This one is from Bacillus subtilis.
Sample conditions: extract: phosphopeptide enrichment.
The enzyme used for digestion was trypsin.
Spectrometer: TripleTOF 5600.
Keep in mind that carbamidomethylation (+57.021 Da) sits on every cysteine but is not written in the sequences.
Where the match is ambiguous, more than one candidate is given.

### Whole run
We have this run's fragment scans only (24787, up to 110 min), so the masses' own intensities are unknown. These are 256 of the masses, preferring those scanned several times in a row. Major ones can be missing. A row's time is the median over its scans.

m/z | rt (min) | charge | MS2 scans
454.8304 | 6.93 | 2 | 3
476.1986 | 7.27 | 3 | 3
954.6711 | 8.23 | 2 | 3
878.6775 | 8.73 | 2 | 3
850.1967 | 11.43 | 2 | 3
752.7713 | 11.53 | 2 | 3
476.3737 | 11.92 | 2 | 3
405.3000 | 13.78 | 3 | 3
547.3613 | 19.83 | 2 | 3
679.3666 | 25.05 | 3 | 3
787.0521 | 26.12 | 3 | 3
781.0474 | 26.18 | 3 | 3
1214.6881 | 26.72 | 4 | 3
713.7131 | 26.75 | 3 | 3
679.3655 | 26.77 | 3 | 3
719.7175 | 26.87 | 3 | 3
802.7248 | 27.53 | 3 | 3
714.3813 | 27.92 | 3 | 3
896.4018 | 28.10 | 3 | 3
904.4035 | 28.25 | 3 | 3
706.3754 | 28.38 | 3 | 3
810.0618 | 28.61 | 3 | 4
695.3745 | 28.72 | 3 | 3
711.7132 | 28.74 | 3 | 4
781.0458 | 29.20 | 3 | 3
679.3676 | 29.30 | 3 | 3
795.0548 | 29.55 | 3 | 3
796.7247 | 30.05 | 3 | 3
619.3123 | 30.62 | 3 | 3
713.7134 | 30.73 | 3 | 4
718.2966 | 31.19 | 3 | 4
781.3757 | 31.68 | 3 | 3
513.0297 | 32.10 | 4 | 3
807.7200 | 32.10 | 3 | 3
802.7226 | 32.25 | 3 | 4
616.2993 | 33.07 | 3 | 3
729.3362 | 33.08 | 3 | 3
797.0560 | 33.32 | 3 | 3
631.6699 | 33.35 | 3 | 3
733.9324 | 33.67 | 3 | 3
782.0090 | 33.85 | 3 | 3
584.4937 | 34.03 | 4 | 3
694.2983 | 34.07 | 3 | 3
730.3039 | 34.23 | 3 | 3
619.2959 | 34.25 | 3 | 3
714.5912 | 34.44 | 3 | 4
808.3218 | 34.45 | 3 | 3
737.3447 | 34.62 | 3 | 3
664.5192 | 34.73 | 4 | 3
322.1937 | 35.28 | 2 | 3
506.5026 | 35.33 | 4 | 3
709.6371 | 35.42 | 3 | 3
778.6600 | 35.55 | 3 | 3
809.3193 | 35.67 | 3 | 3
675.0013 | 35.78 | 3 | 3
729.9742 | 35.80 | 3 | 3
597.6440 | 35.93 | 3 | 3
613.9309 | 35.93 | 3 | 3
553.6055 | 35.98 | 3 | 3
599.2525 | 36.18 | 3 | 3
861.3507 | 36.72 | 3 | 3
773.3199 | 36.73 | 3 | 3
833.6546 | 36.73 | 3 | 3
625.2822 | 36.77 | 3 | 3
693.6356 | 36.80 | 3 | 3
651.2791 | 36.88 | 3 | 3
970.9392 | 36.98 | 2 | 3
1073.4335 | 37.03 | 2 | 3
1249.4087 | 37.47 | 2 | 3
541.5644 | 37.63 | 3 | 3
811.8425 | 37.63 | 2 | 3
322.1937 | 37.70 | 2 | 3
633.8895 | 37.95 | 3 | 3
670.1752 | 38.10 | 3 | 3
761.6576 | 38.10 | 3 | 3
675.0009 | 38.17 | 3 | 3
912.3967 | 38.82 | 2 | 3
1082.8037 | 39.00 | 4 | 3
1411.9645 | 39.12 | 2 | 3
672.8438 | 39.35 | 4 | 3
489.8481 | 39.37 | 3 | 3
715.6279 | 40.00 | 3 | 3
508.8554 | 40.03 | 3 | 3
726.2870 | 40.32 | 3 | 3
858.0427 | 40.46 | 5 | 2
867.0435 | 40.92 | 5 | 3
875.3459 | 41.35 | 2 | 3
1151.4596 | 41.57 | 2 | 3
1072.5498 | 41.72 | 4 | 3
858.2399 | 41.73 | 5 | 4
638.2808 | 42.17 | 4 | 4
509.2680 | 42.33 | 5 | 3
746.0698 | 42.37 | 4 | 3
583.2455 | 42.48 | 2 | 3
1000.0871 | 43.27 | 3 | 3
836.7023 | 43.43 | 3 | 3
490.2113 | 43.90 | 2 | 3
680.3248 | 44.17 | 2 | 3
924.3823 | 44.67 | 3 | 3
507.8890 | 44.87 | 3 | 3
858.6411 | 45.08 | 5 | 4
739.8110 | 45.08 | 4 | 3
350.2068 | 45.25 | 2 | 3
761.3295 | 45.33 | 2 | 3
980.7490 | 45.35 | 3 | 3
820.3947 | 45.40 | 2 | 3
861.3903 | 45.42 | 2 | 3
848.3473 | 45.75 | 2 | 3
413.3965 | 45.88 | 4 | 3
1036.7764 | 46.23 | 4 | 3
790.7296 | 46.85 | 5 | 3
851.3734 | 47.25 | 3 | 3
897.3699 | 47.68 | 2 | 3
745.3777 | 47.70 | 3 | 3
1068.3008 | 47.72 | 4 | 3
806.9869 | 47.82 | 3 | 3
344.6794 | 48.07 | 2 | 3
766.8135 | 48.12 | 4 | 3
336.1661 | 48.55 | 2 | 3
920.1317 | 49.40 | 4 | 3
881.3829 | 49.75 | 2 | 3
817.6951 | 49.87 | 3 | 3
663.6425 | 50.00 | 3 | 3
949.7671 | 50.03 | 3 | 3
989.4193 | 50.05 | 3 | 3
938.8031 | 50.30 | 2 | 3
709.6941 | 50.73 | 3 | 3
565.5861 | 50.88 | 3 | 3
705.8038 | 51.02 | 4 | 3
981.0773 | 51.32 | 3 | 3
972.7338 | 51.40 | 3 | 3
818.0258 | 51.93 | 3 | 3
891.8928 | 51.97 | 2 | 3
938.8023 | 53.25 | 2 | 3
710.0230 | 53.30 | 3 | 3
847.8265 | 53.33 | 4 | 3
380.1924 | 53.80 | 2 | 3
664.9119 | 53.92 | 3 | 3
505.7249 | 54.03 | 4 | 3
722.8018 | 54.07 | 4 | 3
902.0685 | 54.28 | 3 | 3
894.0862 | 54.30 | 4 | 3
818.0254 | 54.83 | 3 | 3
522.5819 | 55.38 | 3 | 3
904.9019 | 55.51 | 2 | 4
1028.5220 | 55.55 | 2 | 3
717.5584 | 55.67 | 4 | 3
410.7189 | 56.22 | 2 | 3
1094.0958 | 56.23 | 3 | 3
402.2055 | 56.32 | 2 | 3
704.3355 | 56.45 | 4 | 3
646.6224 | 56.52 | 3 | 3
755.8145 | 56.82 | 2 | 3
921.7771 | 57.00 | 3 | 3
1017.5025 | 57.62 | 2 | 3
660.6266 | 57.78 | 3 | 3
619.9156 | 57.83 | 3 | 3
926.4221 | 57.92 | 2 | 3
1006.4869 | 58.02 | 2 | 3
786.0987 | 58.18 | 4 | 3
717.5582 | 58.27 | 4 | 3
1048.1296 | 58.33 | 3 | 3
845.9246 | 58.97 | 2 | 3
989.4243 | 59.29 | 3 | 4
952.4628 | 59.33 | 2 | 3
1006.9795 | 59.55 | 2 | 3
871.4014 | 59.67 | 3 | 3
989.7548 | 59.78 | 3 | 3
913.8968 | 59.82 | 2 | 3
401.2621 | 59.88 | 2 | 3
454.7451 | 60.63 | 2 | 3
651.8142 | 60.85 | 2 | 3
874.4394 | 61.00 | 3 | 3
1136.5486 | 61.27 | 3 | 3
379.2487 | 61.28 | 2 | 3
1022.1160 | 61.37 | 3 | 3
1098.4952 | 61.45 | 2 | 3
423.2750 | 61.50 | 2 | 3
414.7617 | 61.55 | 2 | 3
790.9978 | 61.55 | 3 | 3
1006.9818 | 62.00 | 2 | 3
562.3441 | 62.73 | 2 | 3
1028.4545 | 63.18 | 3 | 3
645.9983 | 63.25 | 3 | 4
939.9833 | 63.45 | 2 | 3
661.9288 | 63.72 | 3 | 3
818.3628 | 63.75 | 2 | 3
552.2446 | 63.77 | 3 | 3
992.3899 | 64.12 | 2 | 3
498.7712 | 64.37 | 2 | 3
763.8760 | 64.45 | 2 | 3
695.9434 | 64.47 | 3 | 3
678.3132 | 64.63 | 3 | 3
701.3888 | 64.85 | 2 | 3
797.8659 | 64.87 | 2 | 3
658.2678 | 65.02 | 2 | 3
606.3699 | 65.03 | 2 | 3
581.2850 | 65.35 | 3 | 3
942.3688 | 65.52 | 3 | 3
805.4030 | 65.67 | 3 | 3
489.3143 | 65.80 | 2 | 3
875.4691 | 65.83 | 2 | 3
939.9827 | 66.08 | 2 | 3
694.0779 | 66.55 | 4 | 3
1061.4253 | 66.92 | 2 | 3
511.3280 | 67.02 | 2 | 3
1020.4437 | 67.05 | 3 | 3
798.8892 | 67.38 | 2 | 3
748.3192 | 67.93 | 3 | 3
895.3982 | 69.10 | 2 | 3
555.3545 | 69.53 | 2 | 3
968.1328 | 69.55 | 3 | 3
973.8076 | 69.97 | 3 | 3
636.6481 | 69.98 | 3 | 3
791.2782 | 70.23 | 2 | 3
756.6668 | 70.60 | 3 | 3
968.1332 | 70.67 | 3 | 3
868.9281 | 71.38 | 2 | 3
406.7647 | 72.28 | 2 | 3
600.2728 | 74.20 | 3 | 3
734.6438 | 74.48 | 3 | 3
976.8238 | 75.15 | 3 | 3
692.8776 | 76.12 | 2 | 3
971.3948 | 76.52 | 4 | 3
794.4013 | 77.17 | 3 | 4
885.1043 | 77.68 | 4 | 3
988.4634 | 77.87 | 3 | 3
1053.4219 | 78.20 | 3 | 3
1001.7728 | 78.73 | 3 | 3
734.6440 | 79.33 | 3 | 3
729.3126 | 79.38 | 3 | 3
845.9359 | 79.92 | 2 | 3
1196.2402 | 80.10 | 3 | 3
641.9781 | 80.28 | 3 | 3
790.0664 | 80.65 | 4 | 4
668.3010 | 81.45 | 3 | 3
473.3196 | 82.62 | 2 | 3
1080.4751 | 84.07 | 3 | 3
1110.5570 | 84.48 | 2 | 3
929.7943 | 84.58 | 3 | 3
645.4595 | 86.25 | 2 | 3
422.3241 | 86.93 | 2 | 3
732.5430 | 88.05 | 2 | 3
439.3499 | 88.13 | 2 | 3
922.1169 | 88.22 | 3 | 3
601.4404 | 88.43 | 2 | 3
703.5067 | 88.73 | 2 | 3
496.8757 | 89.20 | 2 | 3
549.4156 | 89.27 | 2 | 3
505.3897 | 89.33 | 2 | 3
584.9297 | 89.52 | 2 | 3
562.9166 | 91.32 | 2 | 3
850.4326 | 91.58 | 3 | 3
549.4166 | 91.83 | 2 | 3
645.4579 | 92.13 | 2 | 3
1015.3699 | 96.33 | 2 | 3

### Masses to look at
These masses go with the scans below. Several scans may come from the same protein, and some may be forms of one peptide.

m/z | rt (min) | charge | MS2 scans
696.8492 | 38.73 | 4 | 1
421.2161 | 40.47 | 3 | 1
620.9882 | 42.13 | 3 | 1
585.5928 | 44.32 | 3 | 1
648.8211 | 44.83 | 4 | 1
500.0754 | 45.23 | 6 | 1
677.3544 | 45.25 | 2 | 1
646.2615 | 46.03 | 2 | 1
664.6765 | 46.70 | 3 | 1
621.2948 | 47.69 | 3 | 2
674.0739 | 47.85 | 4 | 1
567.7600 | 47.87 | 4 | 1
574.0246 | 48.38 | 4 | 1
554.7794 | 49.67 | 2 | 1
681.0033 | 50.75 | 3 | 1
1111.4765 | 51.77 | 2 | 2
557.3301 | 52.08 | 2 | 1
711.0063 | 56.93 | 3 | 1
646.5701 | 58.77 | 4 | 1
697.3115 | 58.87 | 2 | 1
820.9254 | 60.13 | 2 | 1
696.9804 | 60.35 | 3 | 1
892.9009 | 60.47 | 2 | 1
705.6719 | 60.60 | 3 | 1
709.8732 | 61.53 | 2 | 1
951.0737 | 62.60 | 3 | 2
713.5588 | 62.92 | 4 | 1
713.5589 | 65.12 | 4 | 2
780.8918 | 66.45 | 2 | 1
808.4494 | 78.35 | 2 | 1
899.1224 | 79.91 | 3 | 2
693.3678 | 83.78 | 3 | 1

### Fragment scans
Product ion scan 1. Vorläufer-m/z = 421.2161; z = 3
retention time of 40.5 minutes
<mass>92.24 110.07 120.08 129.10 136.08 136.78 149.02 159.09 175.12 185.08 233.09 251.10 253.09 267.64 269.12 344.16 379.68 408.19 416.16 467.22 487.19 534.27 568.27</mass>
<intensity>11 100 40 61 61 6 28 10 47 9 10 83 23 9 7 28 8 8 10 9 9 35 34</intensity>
Marked peaks: y1 = 175.12; y4 = 534.27; y4²⁺ = 267.64; b2 = 253.09; b3 = 416.16; b4 = 487.19; immonium H = 110.07; immonium F = 120.08; immonium Y = 136.08
Candidate peptides:
1. HDYALKPFDR	0.99
Source protein: Phosphopentomutase (drm, P46353)

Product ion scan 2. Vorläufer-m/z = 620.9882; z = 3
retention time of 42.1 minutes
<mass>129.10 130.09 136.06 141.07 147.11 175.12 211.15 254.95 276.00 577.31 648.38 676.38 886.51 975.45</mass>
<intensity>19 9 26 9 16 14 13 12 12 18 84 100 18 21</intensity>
Marked peaks: y1 = 147.11; y8 = 975.45; b5 = 577.31; b6 = 676.38; b8 = 886.51; y1-H2O = 129.10; y1-NH3 = 130.09; a6 = 648.38; internal-PI = 211.15
Candidate peptides:
1. YRISGVPIVNNEEDQK	0.90
Source protein: Inosine-5'-monophosphate dehydrogenase (guaB, P21879)

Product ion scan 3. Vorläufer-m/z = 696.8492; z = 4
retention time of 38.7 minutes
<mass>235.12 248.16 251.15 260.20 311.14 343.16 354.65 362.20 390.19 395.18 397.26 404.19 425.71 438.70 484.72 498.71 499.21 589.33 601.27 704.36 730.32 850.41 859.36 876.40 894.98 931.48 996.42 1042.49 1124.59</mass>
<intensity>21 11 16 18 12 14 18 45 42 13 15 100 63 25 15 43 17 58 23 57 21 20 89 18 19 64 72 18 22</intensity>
Marked peaks: y2 = 260.20; y3 = 397.26; y9 = 1124.59; y15²⁺ = 894.98; b5 = 601.27; b6 = 730.32; b7 = 859.36; b8 = 996.42; b8²⁺ = 498.71
Candidate peptides:
1. NNRTDEEHPLGIFHPHQEVHHIK	0.90
Source protein: Galactose-1-phosphate uridylyltransferase (galT, P39575)

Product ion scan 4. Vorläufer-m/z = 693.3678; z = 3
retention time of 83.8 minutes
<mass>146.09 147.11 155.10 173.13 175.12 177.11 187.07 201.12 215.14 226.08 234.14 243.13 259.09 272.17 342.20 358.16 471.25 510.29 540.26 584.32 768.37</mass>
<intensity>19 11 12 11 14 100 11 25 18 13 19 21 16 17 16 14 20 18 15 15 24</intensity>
Marked peaks: y1 = 147.11; y2 = 234.14; y4 = 510.29; y6 = 768.37; b2 = 243.13; b4 = 471.25; b5 = 584.32; a2 = 215.14; internal-IDL = 342.20; internal-EID = 358.16
Candidate peptides:
1. IEIDLISIANEVEEYISK	0.90
Source protein: 4-hydroxy-3-methylbut-2-en-1-yl diphosphate synthase (flavodoxin) (ispG, P54482)

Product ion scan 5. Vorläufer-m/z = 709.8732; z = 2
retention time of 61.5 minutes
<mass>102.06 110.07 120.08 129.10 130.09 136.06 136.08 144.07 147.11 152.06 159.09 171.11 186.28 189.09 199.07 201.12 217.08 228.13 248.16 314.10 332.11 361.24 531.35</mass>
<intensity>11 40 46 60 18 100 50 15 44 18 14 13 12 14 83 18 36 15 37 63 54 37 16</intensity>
Marked peaks: y1 = 147.11; y2 = 248.16; y3 = 361.24; y5 = 531.35; b2 = 217.08; b3 = 332.11; y1-H2O = 129.10; y1-NH3 = 130.09; b2-H2O = 199.07; b3-H2O = 314.10; a2 = 189.09; internal-AV = 171.11; internal-LS = 201.12; internal-VQ = 228.13; immonium E = 102.06
Candidate peptides:
1. DTDLSEVQAVLTK	0.99
Source protein: Uncharacterized protein YozO (yozO, O31847)

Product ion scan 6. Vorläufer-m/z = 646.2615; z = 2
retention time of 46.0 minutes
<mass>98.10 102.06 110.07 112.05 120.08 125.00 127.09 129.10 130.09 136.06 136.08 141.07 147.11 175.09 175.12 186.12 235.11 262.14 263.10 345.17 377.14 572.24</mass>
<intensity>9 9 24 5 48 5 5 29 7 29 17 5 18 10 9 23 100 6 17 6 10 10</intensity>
Marked peaks: y1 = 147.11; y2 = 262.14; y4 = 572.24; b2 = 263.10; b3 = 377.14; y1-H2O = 129.10; y1-NH3 = 130.09; a2 = 235.11; immonium E = 102.06; immonium F = 120.08; immonium Y = 136.08
Candidate peptides:
1. DFNVEDYM[+15.9949]DK	0.99
Source protein: 3-oxoacyl-[acyl-carrier-protein] synthase 2 (fabF, O34340)

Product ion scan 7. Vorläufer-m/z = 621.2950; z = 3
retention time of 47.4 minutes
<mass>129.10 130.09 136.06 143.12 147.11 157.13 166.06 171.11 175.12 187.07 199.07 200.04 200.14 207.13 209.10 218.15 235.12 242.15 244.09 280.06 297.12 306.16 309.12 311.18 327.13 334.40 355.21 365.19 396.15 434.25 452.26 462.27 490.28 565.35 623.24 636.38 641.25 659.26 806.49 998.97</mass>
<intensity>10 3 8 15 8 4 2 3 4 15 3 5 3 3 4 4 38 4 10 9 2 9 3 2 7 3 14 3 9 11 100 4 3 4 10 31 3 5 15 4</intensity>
Marked peaks: y1 = 147.11; y2 = 218.15; y3 = 355.21; y4 = 452.26; y5 = 565.35; y6 = 636.38; y8 = 806.49; y1-H2O = 129.10; y1-NH3 = 130.09; y2-H2O = 200.14; y4-H2O = 434.25; b2-H3PO4 = 199.07; b3-H3PO4 = 327.13; b7-H3PO4 = 659.26; internal-GI-CO = 143.12; internal-GI = 171.11; internal-GE = 187.07; internal-PH-CO = 207.13; internal-HA = 209.10; internal-PH = 235.12; internal-GIA = 242.15; internal-GEG = 244.09; internal-PHA = 306.16
Candidate peptides:
1. ES[+79.9663]QSSTGIGEGIAIPHAK	0.45
2. ESQSS[+79.9663]TGIGEGIAIPHAK	0.20
3. ESQSST[+79.9663]GIGEGIAIPHAK	0.15
4. ESQS[+79.9663]STGIGEGIAIPHAK	0.15
Source protein: PTS system fructose-specific EIIABC component (fruA, P71012)

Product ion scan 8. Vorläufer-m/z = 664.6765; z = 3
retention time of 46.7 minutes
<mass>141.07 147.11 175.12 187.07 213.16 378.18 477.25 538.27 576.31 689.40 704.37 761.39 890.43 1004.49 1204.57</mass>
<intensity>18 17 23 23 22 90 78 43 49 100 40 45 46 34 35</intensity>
Marked peaks: y1 = 147.11; y3 = 378.18; y4 = 477.25; y5 = 576.31; y6 = 689.40; b6 = 704.37; b7 = 761.39; b8 = 890.43; b9 = 1004.49; b10²⁺ = 538.27; b11 = 1204.57; internal-GE = 187.07; internal-VI = 213.16
Candidate peptides:
1. IREYAAGENAEVIVVCAK	0.99
Source protein: Ribosome-binding ATPase YchF (ychF, P37518)

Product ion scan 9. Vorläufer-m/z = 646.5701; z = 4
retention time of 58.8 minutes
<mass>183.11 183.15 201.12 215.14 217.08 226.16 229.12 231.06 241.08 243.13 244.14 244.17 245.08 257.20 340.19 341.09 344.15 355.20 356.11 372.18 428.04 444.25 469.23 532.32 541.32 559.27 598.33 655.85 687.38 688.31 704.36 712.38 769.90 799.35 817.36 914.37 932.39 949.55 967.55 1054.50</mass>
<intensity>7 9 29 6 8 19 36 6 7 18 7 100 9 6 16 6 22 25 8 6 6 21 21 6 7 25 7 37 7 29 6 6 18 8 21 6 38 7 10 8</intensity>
Marked peaks: y2 = 244.17; y4 = 444.25; y5 = 559.27; y6 = 688.31; y7 = 817.36; y8 = 932.39; b2 = 257.20; b8 = 967.55; b10²⁺ = 598.33; b11²⁺ = 655.85; b12²⁺ = 712.38; b13²⁺ = 769.90; y2-H2O = 226.16; y3-H2O = 355.20; y7-H2O = 799.35; y8-H2O = 914.37; b8-H2O = 949.55; internal-LD-CO = 201.12; internal-LE-CO = 215.14; internal-DE-CO = 217.08; internal-LD = 229.12; internal-DD = 231.06; internal-LE = 243.13; internal-DE = 245.08; internal-PLE = 340.19; internal-LDD = 344.15; internal-LEE = 372.18; internal-PLEE = 469.23
Candidate peptides:
1. KKPLEELELDDLDLDEEDAEPK	0.99
Source protein: Electron transfer flavoprotein subunit beta (etfB, P94550)

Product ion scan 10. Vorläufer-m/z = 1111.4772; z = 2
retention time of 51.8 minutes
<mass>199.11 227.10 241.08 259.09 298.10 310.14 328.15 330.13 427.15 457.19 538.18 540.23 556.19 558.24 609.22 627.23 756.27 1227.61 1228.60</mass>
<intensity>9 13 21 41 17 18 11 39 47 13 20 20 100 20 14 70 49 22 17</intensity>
Marked peaks: y9 = 1227.61; b2 = 227.10; b3 = 328.15; b3-H2O = 310.14; a2 = 199.11
Candidate peptides:
1. EPTLT[+79.9663]DEERIKT[+79.9663]DDMLR	0.25
Source protein: Tetratricopeptide repeat protein (P5633_12545, A0AAX3RKD5), if the peptide is right

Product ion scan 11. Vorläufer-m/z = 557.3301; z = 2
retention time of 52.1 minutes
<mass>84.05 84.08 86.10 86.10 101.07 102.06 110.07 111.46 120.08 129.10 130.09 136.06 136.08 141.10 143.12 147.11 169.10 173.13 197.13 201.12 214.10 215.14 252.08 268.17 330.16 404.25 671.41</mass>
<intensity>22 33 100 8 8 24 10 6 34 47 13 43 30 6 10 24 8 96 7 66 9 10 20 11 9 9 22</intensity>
Marked peaks: y1 = 147.11; y4 = 404.25; y7 = 671.41; b2 = 201.12; b3 = 330.16; y1-H2O = 129.10; y1-NH3 = 130.09; a2 = 173.13; internal-PA-CO = 141.10; internal-PA = 169.10; internal-PAV = 268.17; immonium E-H2O = 84.05; immonium K-NH3 = 84.08; immonium L/I = 86.10; immonium E = 102.06
Candidate peptides:
1. SLEIPAVVGTK	0.99
Source protein: Phosphoenolpyruvate-protein phosphotransferase (ptsI, P08838)

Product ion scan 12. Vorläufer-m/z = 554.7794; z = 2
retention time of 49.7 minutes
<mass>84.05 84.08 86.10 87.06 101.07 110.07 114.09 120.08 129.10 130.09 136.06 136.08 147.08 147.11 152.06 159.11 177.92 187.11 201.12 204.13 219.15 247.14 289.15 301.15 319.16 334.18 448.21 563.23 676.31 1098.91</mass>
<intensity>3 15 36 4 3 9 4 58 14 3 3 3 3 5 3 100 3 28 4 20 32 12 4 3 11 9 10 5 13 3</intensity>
Marked peaks: y1 = 147.11; y2 = 204.13; y3 = 319.16; y4 = 448.21; y5 = 563.23; y6 = 676.31; b2 = 187.11; b3 = 334.18; y1-H2O = 129.10; y1-NH3 = 130.09; y3-H2O = 301.15; a2 = 159.11; internal-VF-CO = 219.15; internal-VF = 247.14; immonium E-H2O = 84.05; immonium K-NH3 = 84.08; immonium L/I = 86.10; immonium F = 120.08
Candidate peptides:
1. SVFVLDEN[+0.9840]GK	0.99
Source protein: Thiol peroxidase (tpx, P80864)

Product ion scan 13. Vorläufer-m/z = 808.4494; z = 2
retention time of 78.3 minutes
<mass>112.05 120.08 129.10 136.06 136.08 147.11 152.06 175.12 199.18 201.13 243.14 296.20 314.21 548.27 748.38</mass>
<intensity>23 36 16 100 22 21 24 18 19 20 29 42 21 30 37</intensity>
Marked peaks: y1 = 147.11; y5 = 548.27; y7 = 748.38; b2 = 201.13; b3 = 314.21; y1-H2O = 129.10; b3-H2O = 296.20
Candidate peptides:
1. LSLIELAQSISENAK	0.90
Source protein: Dihydrolipoyllysine-residue acetyltransferase component of acetoin cleaving system (acoC, O31550)

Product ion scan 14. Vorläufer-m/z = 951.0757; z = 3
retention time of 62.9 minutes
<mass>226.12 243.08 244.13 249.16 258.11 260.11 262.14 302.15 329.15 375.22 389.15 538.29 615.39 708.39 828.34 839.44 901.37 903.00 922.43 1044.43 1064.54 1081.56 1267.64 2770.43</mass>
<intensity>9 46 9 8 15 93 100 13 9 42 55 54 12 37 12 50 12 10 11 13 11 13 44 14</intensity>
Marked peaks: y2 = 262.14; y3 = 375.22; y4 = 538.29; y6 = 708.39; y7 = 839.44; y9 = 1081.56; y10 = 1267.64; b2 = 260.11; b3 = 389.15; y2-H2O = 244.13; y9-NH3 = 1064.54; b2-NH3 = 243.08; b16-H3PO4²⁺ = 901.37; internal-QE = 258.11; internal-IMG = 302.15; internal-QEA = 329.15
Candidate peptides:
1. MQEASNGKDTM[+15.9949]T[+79.9663]GHWEIMGLYIDK	0.30
2. MQEASNGKDT[+79.9663]M[+15.9949]TGHWEIMGLYIDK	0.30
3. MQEAS[+79.9663]NGKDTM[+15.9949]TGHWEIMGLYIDK	0.30
Source protein: Phosphopentomutase (drm, P46353)

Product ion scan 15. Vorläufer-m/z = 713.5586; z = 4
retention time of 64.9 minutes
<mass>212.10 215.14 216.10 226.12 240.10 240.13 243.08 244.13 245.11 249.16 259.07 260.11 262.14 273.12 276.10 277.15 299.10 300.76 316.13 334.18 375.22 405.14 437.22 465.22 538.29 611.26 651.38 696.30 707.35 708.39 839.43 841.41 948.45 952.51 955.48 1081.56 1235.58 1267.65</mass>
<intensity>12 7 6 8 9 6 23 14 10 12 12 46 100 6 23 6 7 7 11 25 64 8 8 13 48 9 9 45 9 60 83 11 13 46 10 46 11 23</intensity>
Marked peaks: y2 = 262.14; y3 = 375.22; y4 = 538.29; y5 = 651.38; y6 = 708.39; y7 = 839.43; y8 = 952.51; y9 = 1081.56; y10 = 1267.65; b2 = 260.11; y2-H2O = 244.13; y2-NH3 = 245.11; b2-NH3 = 243.08; internal-LY-CO = 249.16; internal-LY = 277.15; internal-WE = 316.13; internal-GLY = 334.18; internal-MGLY = 465.22
Candidate peptides:
1. MQEAS[+79.9663]NGKDTM[+15.9949]TGHWEIMGLYIDK	0.30
2. M[+15.9949]QEAS[+79.9663]NGKDTMTGHWEIMGLYIDK	0.20
3. M[+15.9949]QEASNGKDT[+79.9663]MTGHWEIMGLYIDK	0.20
4. M[+15.9949]QEASNGKDTMT[+79.9663]GHWEIMGLYIDK	0.15
Source protein: Phosphopentomutase (drm, P46353)

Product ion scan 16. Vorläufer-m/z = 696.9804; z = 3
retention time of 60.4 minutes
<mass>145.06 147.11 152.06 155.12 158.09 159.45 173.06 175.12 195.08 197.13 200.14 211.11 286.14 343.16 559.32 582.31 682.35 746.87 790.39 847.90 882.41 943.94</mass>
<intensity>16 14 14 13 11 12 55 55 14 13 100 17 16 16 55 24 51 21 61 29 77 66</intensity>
Marked peaks: y1 = 175.12; y5 = 559.32; y10²⁺ = 582.31; y12²⁺ = 682.35; y13²⁺ = 746.87; y14²⁺ = 790.39; y15²⁺ = 847.90; y1-NH3 = 158.09; y16-H3PO4²⁺ = 882.41; b2-NH3 = 211.11; a2 = 200.14
Candidate peptides:
1. NIS[+79.9663]DSEAEVSRFDEAIAR	0.90
Source protein: Phosphoenolpyruvate-protein phosphotransferase (ptsI, P08838)

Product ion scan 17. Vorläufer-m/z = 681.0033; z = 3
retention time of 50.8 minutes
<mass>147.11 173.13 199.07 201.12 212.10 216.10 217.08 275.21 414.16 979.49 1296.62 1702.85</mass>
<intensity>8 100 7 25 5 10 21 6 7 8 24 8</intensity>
Marked peaks: y1 = 147.11; y2 = 275.21; y11 = 1296.62; b2 = 201.12; a2 = 173.13; internal-DT-H2O = 199.07; internal-TN = 216.10; internal-DT = 217.08
Candidate peptides:
1. TVDTTNISETDFDEVVKK	0.90
Source protein: Ribose import ATP-binding protein RbsA (rbsA, P36947)

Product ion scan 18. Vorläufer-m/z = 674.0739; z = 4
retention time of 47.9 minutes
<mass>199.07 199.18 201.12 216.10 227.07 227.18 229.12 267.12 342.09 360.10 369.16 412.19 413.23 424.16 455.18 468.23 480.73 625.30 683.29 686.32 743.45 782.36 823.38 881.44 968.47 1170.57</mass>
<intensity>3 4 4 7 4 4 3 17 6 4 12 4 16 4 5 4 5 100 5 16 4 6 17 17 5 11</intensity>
Marked peaks: y3 = 413.23; y6 = 686.32; y7 = 823.38; y7²⁺ = 412.19; y8²⁺ = 480.73; y10 = 1170.57; b3 = 360.10; b2-H2O = 227.07; b3-H2O = 342.09; b4-H2O = 455.18; internal-DHGN = 424.16
Candidate peptides:
1. EDDLLIITADHGNDPIHHGTDHTR at M+1	0.85
Source protein: Phosphopentomutase (drm, P46353)

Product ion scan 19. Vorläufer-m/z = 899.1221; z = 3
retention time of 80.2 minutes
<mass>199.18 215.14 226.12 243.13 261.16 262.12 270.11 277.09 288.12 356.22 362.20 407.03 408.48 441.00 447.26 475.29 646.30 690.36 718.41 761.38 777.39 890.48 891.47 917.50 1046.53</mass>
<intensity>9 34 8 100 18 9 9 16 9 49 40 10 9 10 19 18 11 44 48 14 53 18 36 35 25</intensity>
Marked peaks: y2 = 261.16; y3 = 362.20; y4 = 475.29; y7 = 718.41; y9 = 917.50; b2 = 243.13; b3 = 356.22; a2 = 215.14; internal-NF = 262.12; internal-ASE-H2O = 270.11; internal-M[+15.9949]E = 277.09; internal-ASE = 288.12
Candidate peptides:
1. IELIASENFVSEAVM[+15.9949]EAQGSVLTNK	0.90
Source protein: Serine hydroxymethyltransferase (glyA, P39148)

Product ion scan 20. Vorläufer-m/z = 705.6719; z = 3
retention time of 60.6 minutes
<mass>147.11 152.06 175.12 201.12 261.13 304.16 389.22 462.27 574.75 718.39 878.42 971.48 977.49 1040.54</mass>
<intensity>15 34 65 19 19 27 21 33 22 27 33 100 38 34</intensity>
Marked peaks: y1 = 175.12; y2 = 304.16; b3 = 389.22; b6 = 718.39; b7 = 878.42; b8 = 977.49; y10-H3PO4 = 1040.54
Candidate peptides:
1. KPYVMVCVPSGIT[+79.9663]AVEER	0.65
2. KPYVMVCVPS[+79.9663]GITAVEER	0.25
Source protein: Cell shape-determining protein MreB (mreB, Q01465)

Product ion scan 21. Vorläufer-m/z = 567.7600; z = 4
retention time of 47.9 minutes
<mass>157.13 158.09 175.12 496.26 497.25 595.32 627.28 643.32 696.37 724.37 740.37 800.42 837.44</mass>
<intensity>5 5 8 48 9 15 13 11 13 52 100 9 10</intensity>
Marked peaks: y1 = 175.12; y4 = 496.26; y5 = 643.32; y6 = 740.37; y10²⁺ = 627.28; y1-NH3 = 158.09; b5-H2O = 595.32; b6-H2O = 724.37; b7-H2O = 837.44
Candidate peptides:
1. EEVRVEICSECHPFYTGR	0.90
Source protein: Large ribosomal subunit protein bL31 (rpmE, Q03223)

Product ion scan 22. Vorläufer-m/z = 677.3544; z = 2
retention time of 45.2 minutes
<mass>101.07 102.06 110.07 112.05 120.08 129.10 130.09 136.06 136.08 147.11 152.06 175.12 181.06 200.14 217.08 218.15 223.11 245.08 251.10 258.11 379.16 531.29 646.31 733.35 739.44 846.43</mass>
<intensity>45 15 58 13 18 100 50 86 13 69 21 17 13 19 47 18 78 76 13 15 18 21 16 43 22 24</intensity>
Marked peaks: y1 = 147.11; y2 = 218.15; y7 = 739.44; b2 = 245.08; y1-H2O = 129.10; y1-NH3 = 130.09; y2-H2O = 200.14; a2 = 217.08; immonium Q = 101.07; immonium E = 102.06; immonium H = 110.07
Candidate peptides:
1. DELEQHLGTIAK	0.80
Source protein: Chaperone protein HtpG (htpG, P46208), if the peptide is right

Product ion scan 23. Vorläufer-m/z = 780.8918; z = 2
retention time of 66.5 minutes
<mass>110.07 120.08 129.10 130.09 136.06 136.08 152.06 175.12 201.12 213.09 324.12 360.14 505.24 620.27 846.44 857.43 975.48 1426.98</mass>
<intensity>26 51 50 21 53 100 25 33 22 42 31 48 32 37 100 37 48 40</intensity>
Marked peaks: y1 = 175.12; y4 = 505.24; y5 = 620.27; y7 = 846.44; y8 = 975.48; b3 = 360.14; b2-H2O = 213.09
Candidate peptides:
1. ETEILEILDENSR	0.99
Source protein: Uncharacterized HTH-type transcriptional regulator YugG (yugG, O05236)

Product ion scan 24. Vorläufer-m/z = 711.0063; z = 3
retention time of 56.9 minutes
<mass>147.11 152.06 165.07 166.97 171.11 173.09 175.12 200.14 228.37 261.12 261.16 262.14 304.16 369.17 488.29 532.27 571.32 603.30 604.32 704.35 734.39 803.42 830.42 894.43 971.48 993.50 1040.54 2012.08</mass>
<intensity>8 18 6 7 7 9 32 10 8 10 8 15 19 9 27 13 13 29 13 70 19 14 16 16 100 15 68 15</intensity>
Marked peaks: y1 = 175.12; y2 = 304.16; y4 = 532.27; y5 = 603.30; y6 = 704.35; b4 = 488.29; b6 = 734.39; b7 = 894.43; b8 = 993.50; y10-H3PO4 = 1040.54; b5-CH4SO = 571.32; b7-CH4SO = 830.42; internal-GI = 171.11; internal-TA = 173.09; internal-PY = 261.12
Candidate peptides:
1. KPYVM[+15.9949]VCVPS[+79.9663]GITAVEER	0.99
Source protein: Cell shape-determining protein MreB (mreB, Q01465)

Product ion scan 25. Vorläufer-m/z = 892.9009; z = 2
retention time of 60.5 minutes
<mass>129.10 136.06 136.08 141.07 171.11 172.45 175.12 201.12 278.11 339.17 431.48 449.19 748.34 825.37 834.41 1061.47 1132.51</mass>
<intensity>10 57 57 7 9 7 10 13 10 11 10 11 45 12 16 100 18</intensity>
Marked peaks: y1 = 175.12; y3 = 449.19; y6 = 748.34; y9 = 1061.47; y10 = 1132.51; b3 = 278.11; internal-LG = 171.11; immonium Y = 136.08
Candidate peptides:
1. GGYFDLAPTDLGENCR	0.90
Source protein: Glutamine synthetase (glnA, P12425)

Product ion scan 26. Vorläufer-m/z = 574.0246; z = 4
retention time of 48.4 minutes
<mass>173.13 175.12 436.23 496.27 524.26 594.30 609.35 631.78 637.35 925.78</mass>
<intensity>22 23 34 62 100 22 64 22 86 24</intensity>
Marked peaks: y1 = 175.12; y3 = 436.23; y5 = 594.30; b4 = 524.26; b5 = 637.35; y11-NH3²⁺ = 631.78; a4 = 496.27
Candidate peptides:
1. RYGFIYVDRDNEGNGTFNR	0.90
Source protein: Aryl-phospho-beta-D-glucosidase BglH (bglH, P40740)

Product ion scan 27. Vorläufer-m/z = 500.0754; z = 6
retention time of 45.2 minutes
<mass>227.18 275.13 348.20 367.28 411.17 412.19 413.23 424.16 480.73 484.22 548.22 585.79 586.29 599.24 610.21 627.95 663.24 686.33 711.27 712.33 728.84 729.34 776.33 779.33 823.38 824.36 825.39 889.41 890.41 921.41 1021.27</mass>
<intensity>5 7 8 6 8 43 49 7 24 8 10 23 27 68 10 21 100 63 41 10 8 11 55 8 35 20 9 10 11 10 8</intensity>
Marked peaks: y3 = 413.23; y6 = 686.33; y7 = 823.38; y7²⁺ = 412.19; y8²⁺ = 480.73; y10²⁺ = 585.79; y13²⁺ = 728.84; y16²⁺ = 890.41; b4 = 548.22; b5 = 663.24; b6 = 776.33; b7 = 889.41; b5-CH4SO = 599.24; b6-CH4SO = 712.33; internal-LL = 227.18; internal-HH = 275.13; internal-PIH = 348.20; internal-HGTD = 411.17; internal-DHGN = 424.16; y10²⁺ 13C = 586.29; y13²⁺ 13C = 729.34
Candidate peptides:
1. M[+15.9949]REDDLLIITADHGNDPIHHGTDHTR	0.90
Source protein: Phosphopentomutase (drm, P46353)

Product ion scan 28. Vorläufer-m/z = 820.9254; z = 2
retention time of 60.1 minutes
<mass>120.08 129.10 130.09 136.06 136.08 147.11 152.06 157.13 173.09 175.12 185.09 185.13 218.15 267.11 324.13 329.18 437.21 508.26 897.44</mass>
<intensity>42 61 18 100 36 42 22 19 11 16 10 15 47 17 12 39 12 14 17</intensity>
Marked peaks: y1 = 147.11; y2 = 218.15; b2 = 185.13; b5 = 508.26; b8 = 897.44; y1-H2O = 129.10; y1-NH3 = 130.09; y3-H2O = 329.18; a2 = 157.13; internal-GEH = 324.13; internal-LGEH = 437.21; immonium F = 120.08
Candidate peptides:
1. ALGEHLFEHFIEAK	0.90
Source protein: Glutamine synthetase (glnA, P12425)

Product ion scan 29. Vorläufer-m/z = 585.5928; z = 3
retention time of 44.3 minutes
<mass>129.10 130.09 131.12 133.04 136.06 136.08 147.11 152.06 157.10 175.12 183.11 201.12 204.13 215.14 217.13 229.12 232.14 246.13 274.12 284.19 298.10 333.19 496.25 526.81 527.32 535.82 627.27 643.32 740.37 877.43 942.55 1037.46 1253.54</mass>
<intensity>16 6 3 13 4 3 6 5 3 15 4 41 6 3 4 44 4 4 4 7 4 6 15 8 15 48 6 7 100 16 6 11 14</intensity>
Against scan 21, this peptide measures about 513.25 Da lighter. The peaks in common include scan 21's y1, y4, y5, y6 and y10²⁺.
Marked peaks: y1 = 175.12; y2 = 232.14; y3 = 333.19; y4 = 496.25; y5 = 643.32; y6 = 740.37; y7 = 877.43; y8 = 1037.46; y10 = 1253.54; y10²⁺ = 627.27; b2 = 229.12; a2 = 201.12; internal-IC-CO = 246.13; internal-IC = 274.12; internal-CH = 298.10; immonium C(cam) = 133.04; immonium Y = 136.08
Candidate peptides:
1. VEICSECHPFYTGR	0.99
Source protein: Large ribosomal subunit protein bL31 (rpmE, Q03223)

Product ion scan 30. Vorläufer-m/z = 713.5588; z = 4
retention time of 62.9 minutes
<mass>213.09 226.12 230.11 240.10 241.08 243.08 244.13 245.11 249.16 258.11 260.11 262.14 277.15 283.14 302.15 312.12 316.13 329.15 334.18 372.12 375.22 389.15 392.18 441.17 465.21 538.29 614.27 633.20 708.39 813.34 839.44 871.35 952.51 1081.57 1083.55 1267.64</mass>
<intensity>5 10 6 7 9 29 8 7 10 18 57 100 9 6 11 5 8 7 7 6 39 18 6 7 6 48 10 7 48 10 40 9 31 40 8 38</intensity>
Marked peaks: y2 = 262.14; y3 = 375.22; y4 = 538.29; y6 = 708.39; y7 = 839.44; y8 = 952.51; y9 = 1081.57; y10 = 1267.64; b2 = 260.11; b3 = 389.15; y2-H2O = 244.13; y2-NH3 = 245.11; b2-NH3 = 243.08; b3-NH3 = 372.12; internal-QE-CO = 230.11; internal-QE-H2O = 240.10; internal-LY-CO = 249.16; internal-QE = 258.11; internal-LY = 277.15; internal-IMG = 302.15; internal-WE = 316.13; internal-QEA = 329.15; internal-GLY = 334.18; internal-YID = 392.18; internal-MGLY = 465.21
Candidate peptides:
1. MQEASNGKDT[+79.9663]M[+15.9949]TGHWEIMGLYIDK	0.30
2. MQEASNGKDTM[+15.9949]T[+79.9663]GHWEIMGLYIDK	0.30
3. MQEAS[+79.9663]NGKDTM[+15.9949]TGHWEIMGLYIDK	0.30
Source protein: Phosphopentomutase (drm, P46353)

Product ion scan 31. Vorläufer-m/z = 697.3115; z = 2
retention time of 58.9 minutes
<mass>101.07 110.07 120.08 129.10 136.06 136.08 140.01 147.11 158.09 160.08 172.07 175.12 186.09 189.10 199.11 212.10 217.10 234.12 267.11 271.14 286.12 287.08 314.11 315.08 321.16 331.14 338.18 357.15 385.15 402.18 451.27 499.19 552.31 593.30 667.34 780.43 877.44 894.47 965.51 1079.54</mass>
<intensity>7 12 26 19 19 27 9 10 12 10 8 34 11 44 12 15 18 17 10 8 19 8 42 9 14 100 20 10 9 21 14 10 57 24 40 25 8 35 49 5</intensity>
Marked peaks: y1 = 175.12; y2 = 338.18; y3 = 451.27; y4 = 552.31; y5 = 667.34; y6 = 780.43; y7 = 894.47; y8 = 965.51; y9 = 1079.54; b2 = 315.08; y1-NH3 = 158.09; y2-NH3 = 321.16; y7-NH3 = 877.44; b2-H3PO4 = 217.10; b3-H3PO4 = 331.14; b4-H3PO4 = 402.18; a1 = 140.01; a2 = 287.08; internal-NA = 186.09; immonium F = 120.08; immonium Y = 136.08
Candidate peptides:
1. S[+79.9663]FNANLDTLYR	0.99
Source protein: Zinc-dependent sulfurtransferase SufU (sufU, O32163)

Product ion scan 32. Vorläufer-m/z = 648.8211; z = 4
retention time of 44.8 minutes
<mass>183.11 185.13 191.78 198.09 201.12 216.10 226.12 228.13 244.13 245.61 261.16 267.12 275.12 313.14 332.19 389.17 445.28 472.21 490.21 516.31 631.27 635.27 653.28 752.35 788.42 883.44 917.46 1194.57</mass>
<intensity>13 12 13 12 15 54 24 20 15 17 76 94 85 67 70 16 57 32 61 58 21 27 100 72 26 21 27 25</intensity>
Marked peaks: no assignments
Candidate peptides: unidentified

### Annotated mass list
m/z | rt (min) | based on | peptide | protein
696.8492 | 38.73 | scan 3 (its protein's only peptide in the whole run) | NNRTDEEHPLGIFHPHQEVHHIK | galT (rests on one peptide)
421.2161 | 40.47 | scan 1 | HDYALKPFDR | drm
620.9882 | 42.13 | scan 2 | YRISGVPIVNNEEDQK | guaB
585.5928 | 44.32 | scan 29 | VEICSECHPFYTGR | rpmE
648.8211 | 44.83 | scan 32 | no label | -
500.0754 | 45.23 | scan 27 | M[+15.9949]REDDLLIITADHGNDPIHHGTDHTR | drm
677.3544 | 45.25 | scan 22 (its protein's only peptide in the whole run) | DELEQHLGTIAK (uncertain) | htpG, if the peptide is right (rests on one peptide)
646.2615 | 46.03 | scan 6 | DFNVEDYM[+15.9949]DK | fabF
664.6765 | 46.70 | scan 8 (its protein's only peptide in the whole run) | IREYAAGENAEVIVVCAK | ychF (rests on one peptide)
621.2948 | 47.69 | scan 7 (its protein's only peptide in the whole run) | ES[+79.9663]QSSTGIGEGIAIPHAK (site uncertain) | fruA (rests on one peptide)
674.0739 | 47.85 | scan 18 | EDDLLIITADHGNDPIHHGTDHTR at M+1 | drm
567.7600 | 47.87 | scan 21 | EEVRVEICSECHPFYTGR | rpmE
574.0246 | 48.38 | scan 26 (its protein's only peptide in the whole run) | RYGFIYVDRDNEGNGTFNR | bglH (rests on one peptide)
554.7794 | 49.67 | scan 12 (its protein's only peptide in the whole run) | SVFVLDEN[+0.9840]GK | tpx (rests on one peptide)
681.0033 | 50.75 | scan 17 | TVDTTNISETDFDEVVKK | rbsA
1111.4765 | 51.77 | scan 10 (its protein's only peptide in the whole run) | EPTLT[+79.9663]DEERIKT[+79.9663]DDMLR (only a guess) | Tetratricopeptide repeat protein (A0AAX3RKD5), if the peptide is right (rests on one peptide)
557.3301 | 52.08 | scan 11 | SLEIPAVVGTK | ptsI
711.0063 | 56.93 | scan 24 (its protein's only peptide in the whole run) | KPYVM[+15.9949]VCVPS[+79.9663]GITAVEER | mreB (rests on one peptide)
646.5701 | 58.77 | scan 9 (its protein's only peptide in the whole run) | KKPLEELELDDLDLDEEDAEPK | etfB (rests on one peptide)
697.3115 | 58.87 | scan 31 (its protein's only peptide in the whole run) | S[+79.9663]FNANLDTLYR | sufU (rests on one peptide)
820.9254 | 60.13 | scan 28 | ALGEHLFEHFIEAK | glnA
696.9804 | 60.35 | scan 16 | NIS[+79.9663]DSEAEVSRFDEAIAR | ptsI
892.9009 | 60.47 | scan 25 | GGYFDLAPTDLGENCR | glnA
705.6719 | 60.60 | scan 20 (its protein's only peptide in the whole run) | KPYVMVCVPSGIT[+79.9663]AVEER (site uncertain) | mreB (rests on one peptide)
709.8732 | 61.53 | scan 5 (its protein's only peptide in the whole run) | DTDLSEVQAVLTK | yozO (rests on one peptide)
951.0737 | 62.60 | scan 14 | MQEASNGKDTM[+15.9949]T[+79.9663]GHWEIMGLYIDK (site uncertain) | drm
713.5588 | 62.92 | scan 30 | MQEASNGKDT[+79.9663]M[+15.9949]TGHWEIMGLYIDK (site uncertain) | drm
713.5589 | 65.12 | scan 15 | MQEAS[+79.9663]NGKDTM[+15.9949]TGHWEIMGLYIDK (site uncertain) | drm
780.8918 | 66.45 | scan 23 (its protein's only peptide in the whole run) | ETEILEILDENSR | yugG (rests on one peptide)
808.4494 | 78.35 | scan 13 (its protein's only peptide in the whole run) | LSLIELAQSISENAK | acoC (rests on one peptide)
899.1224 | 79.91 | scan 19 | IELIASENFVSEAVM[+15.9949]EAQGSVLTNK | glyA
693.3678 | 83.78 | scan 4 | IEIDLISIANEVEEYISK | ispG

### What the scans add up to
- Scans 1, 14, 15, 18, 27 and 30: 4 peptides of Phosphopentomutase (drm, P46353). These scans cover residues 78-101, 215-224 and 318-343 of its 394 residues.
- Scans 11 and 16: 2 peptides of Phosphoenolpyruvate-protein phosphotransferase (ptsI, P08838). These scans cover residues 32-49 and 196-206 of its 570 residues.
- Scans 21 and 29: 2 peptides of Large ribosomal subunit protein bL31 (rpmE, Q03223). These scans cover residues 29-46 of its 66 residues.
- Scans 25 and 28: 2 peptides of Glutamine synthetase (glnA, P12425). These scans cover residues 154-169 and 408-421 of its 444 residues.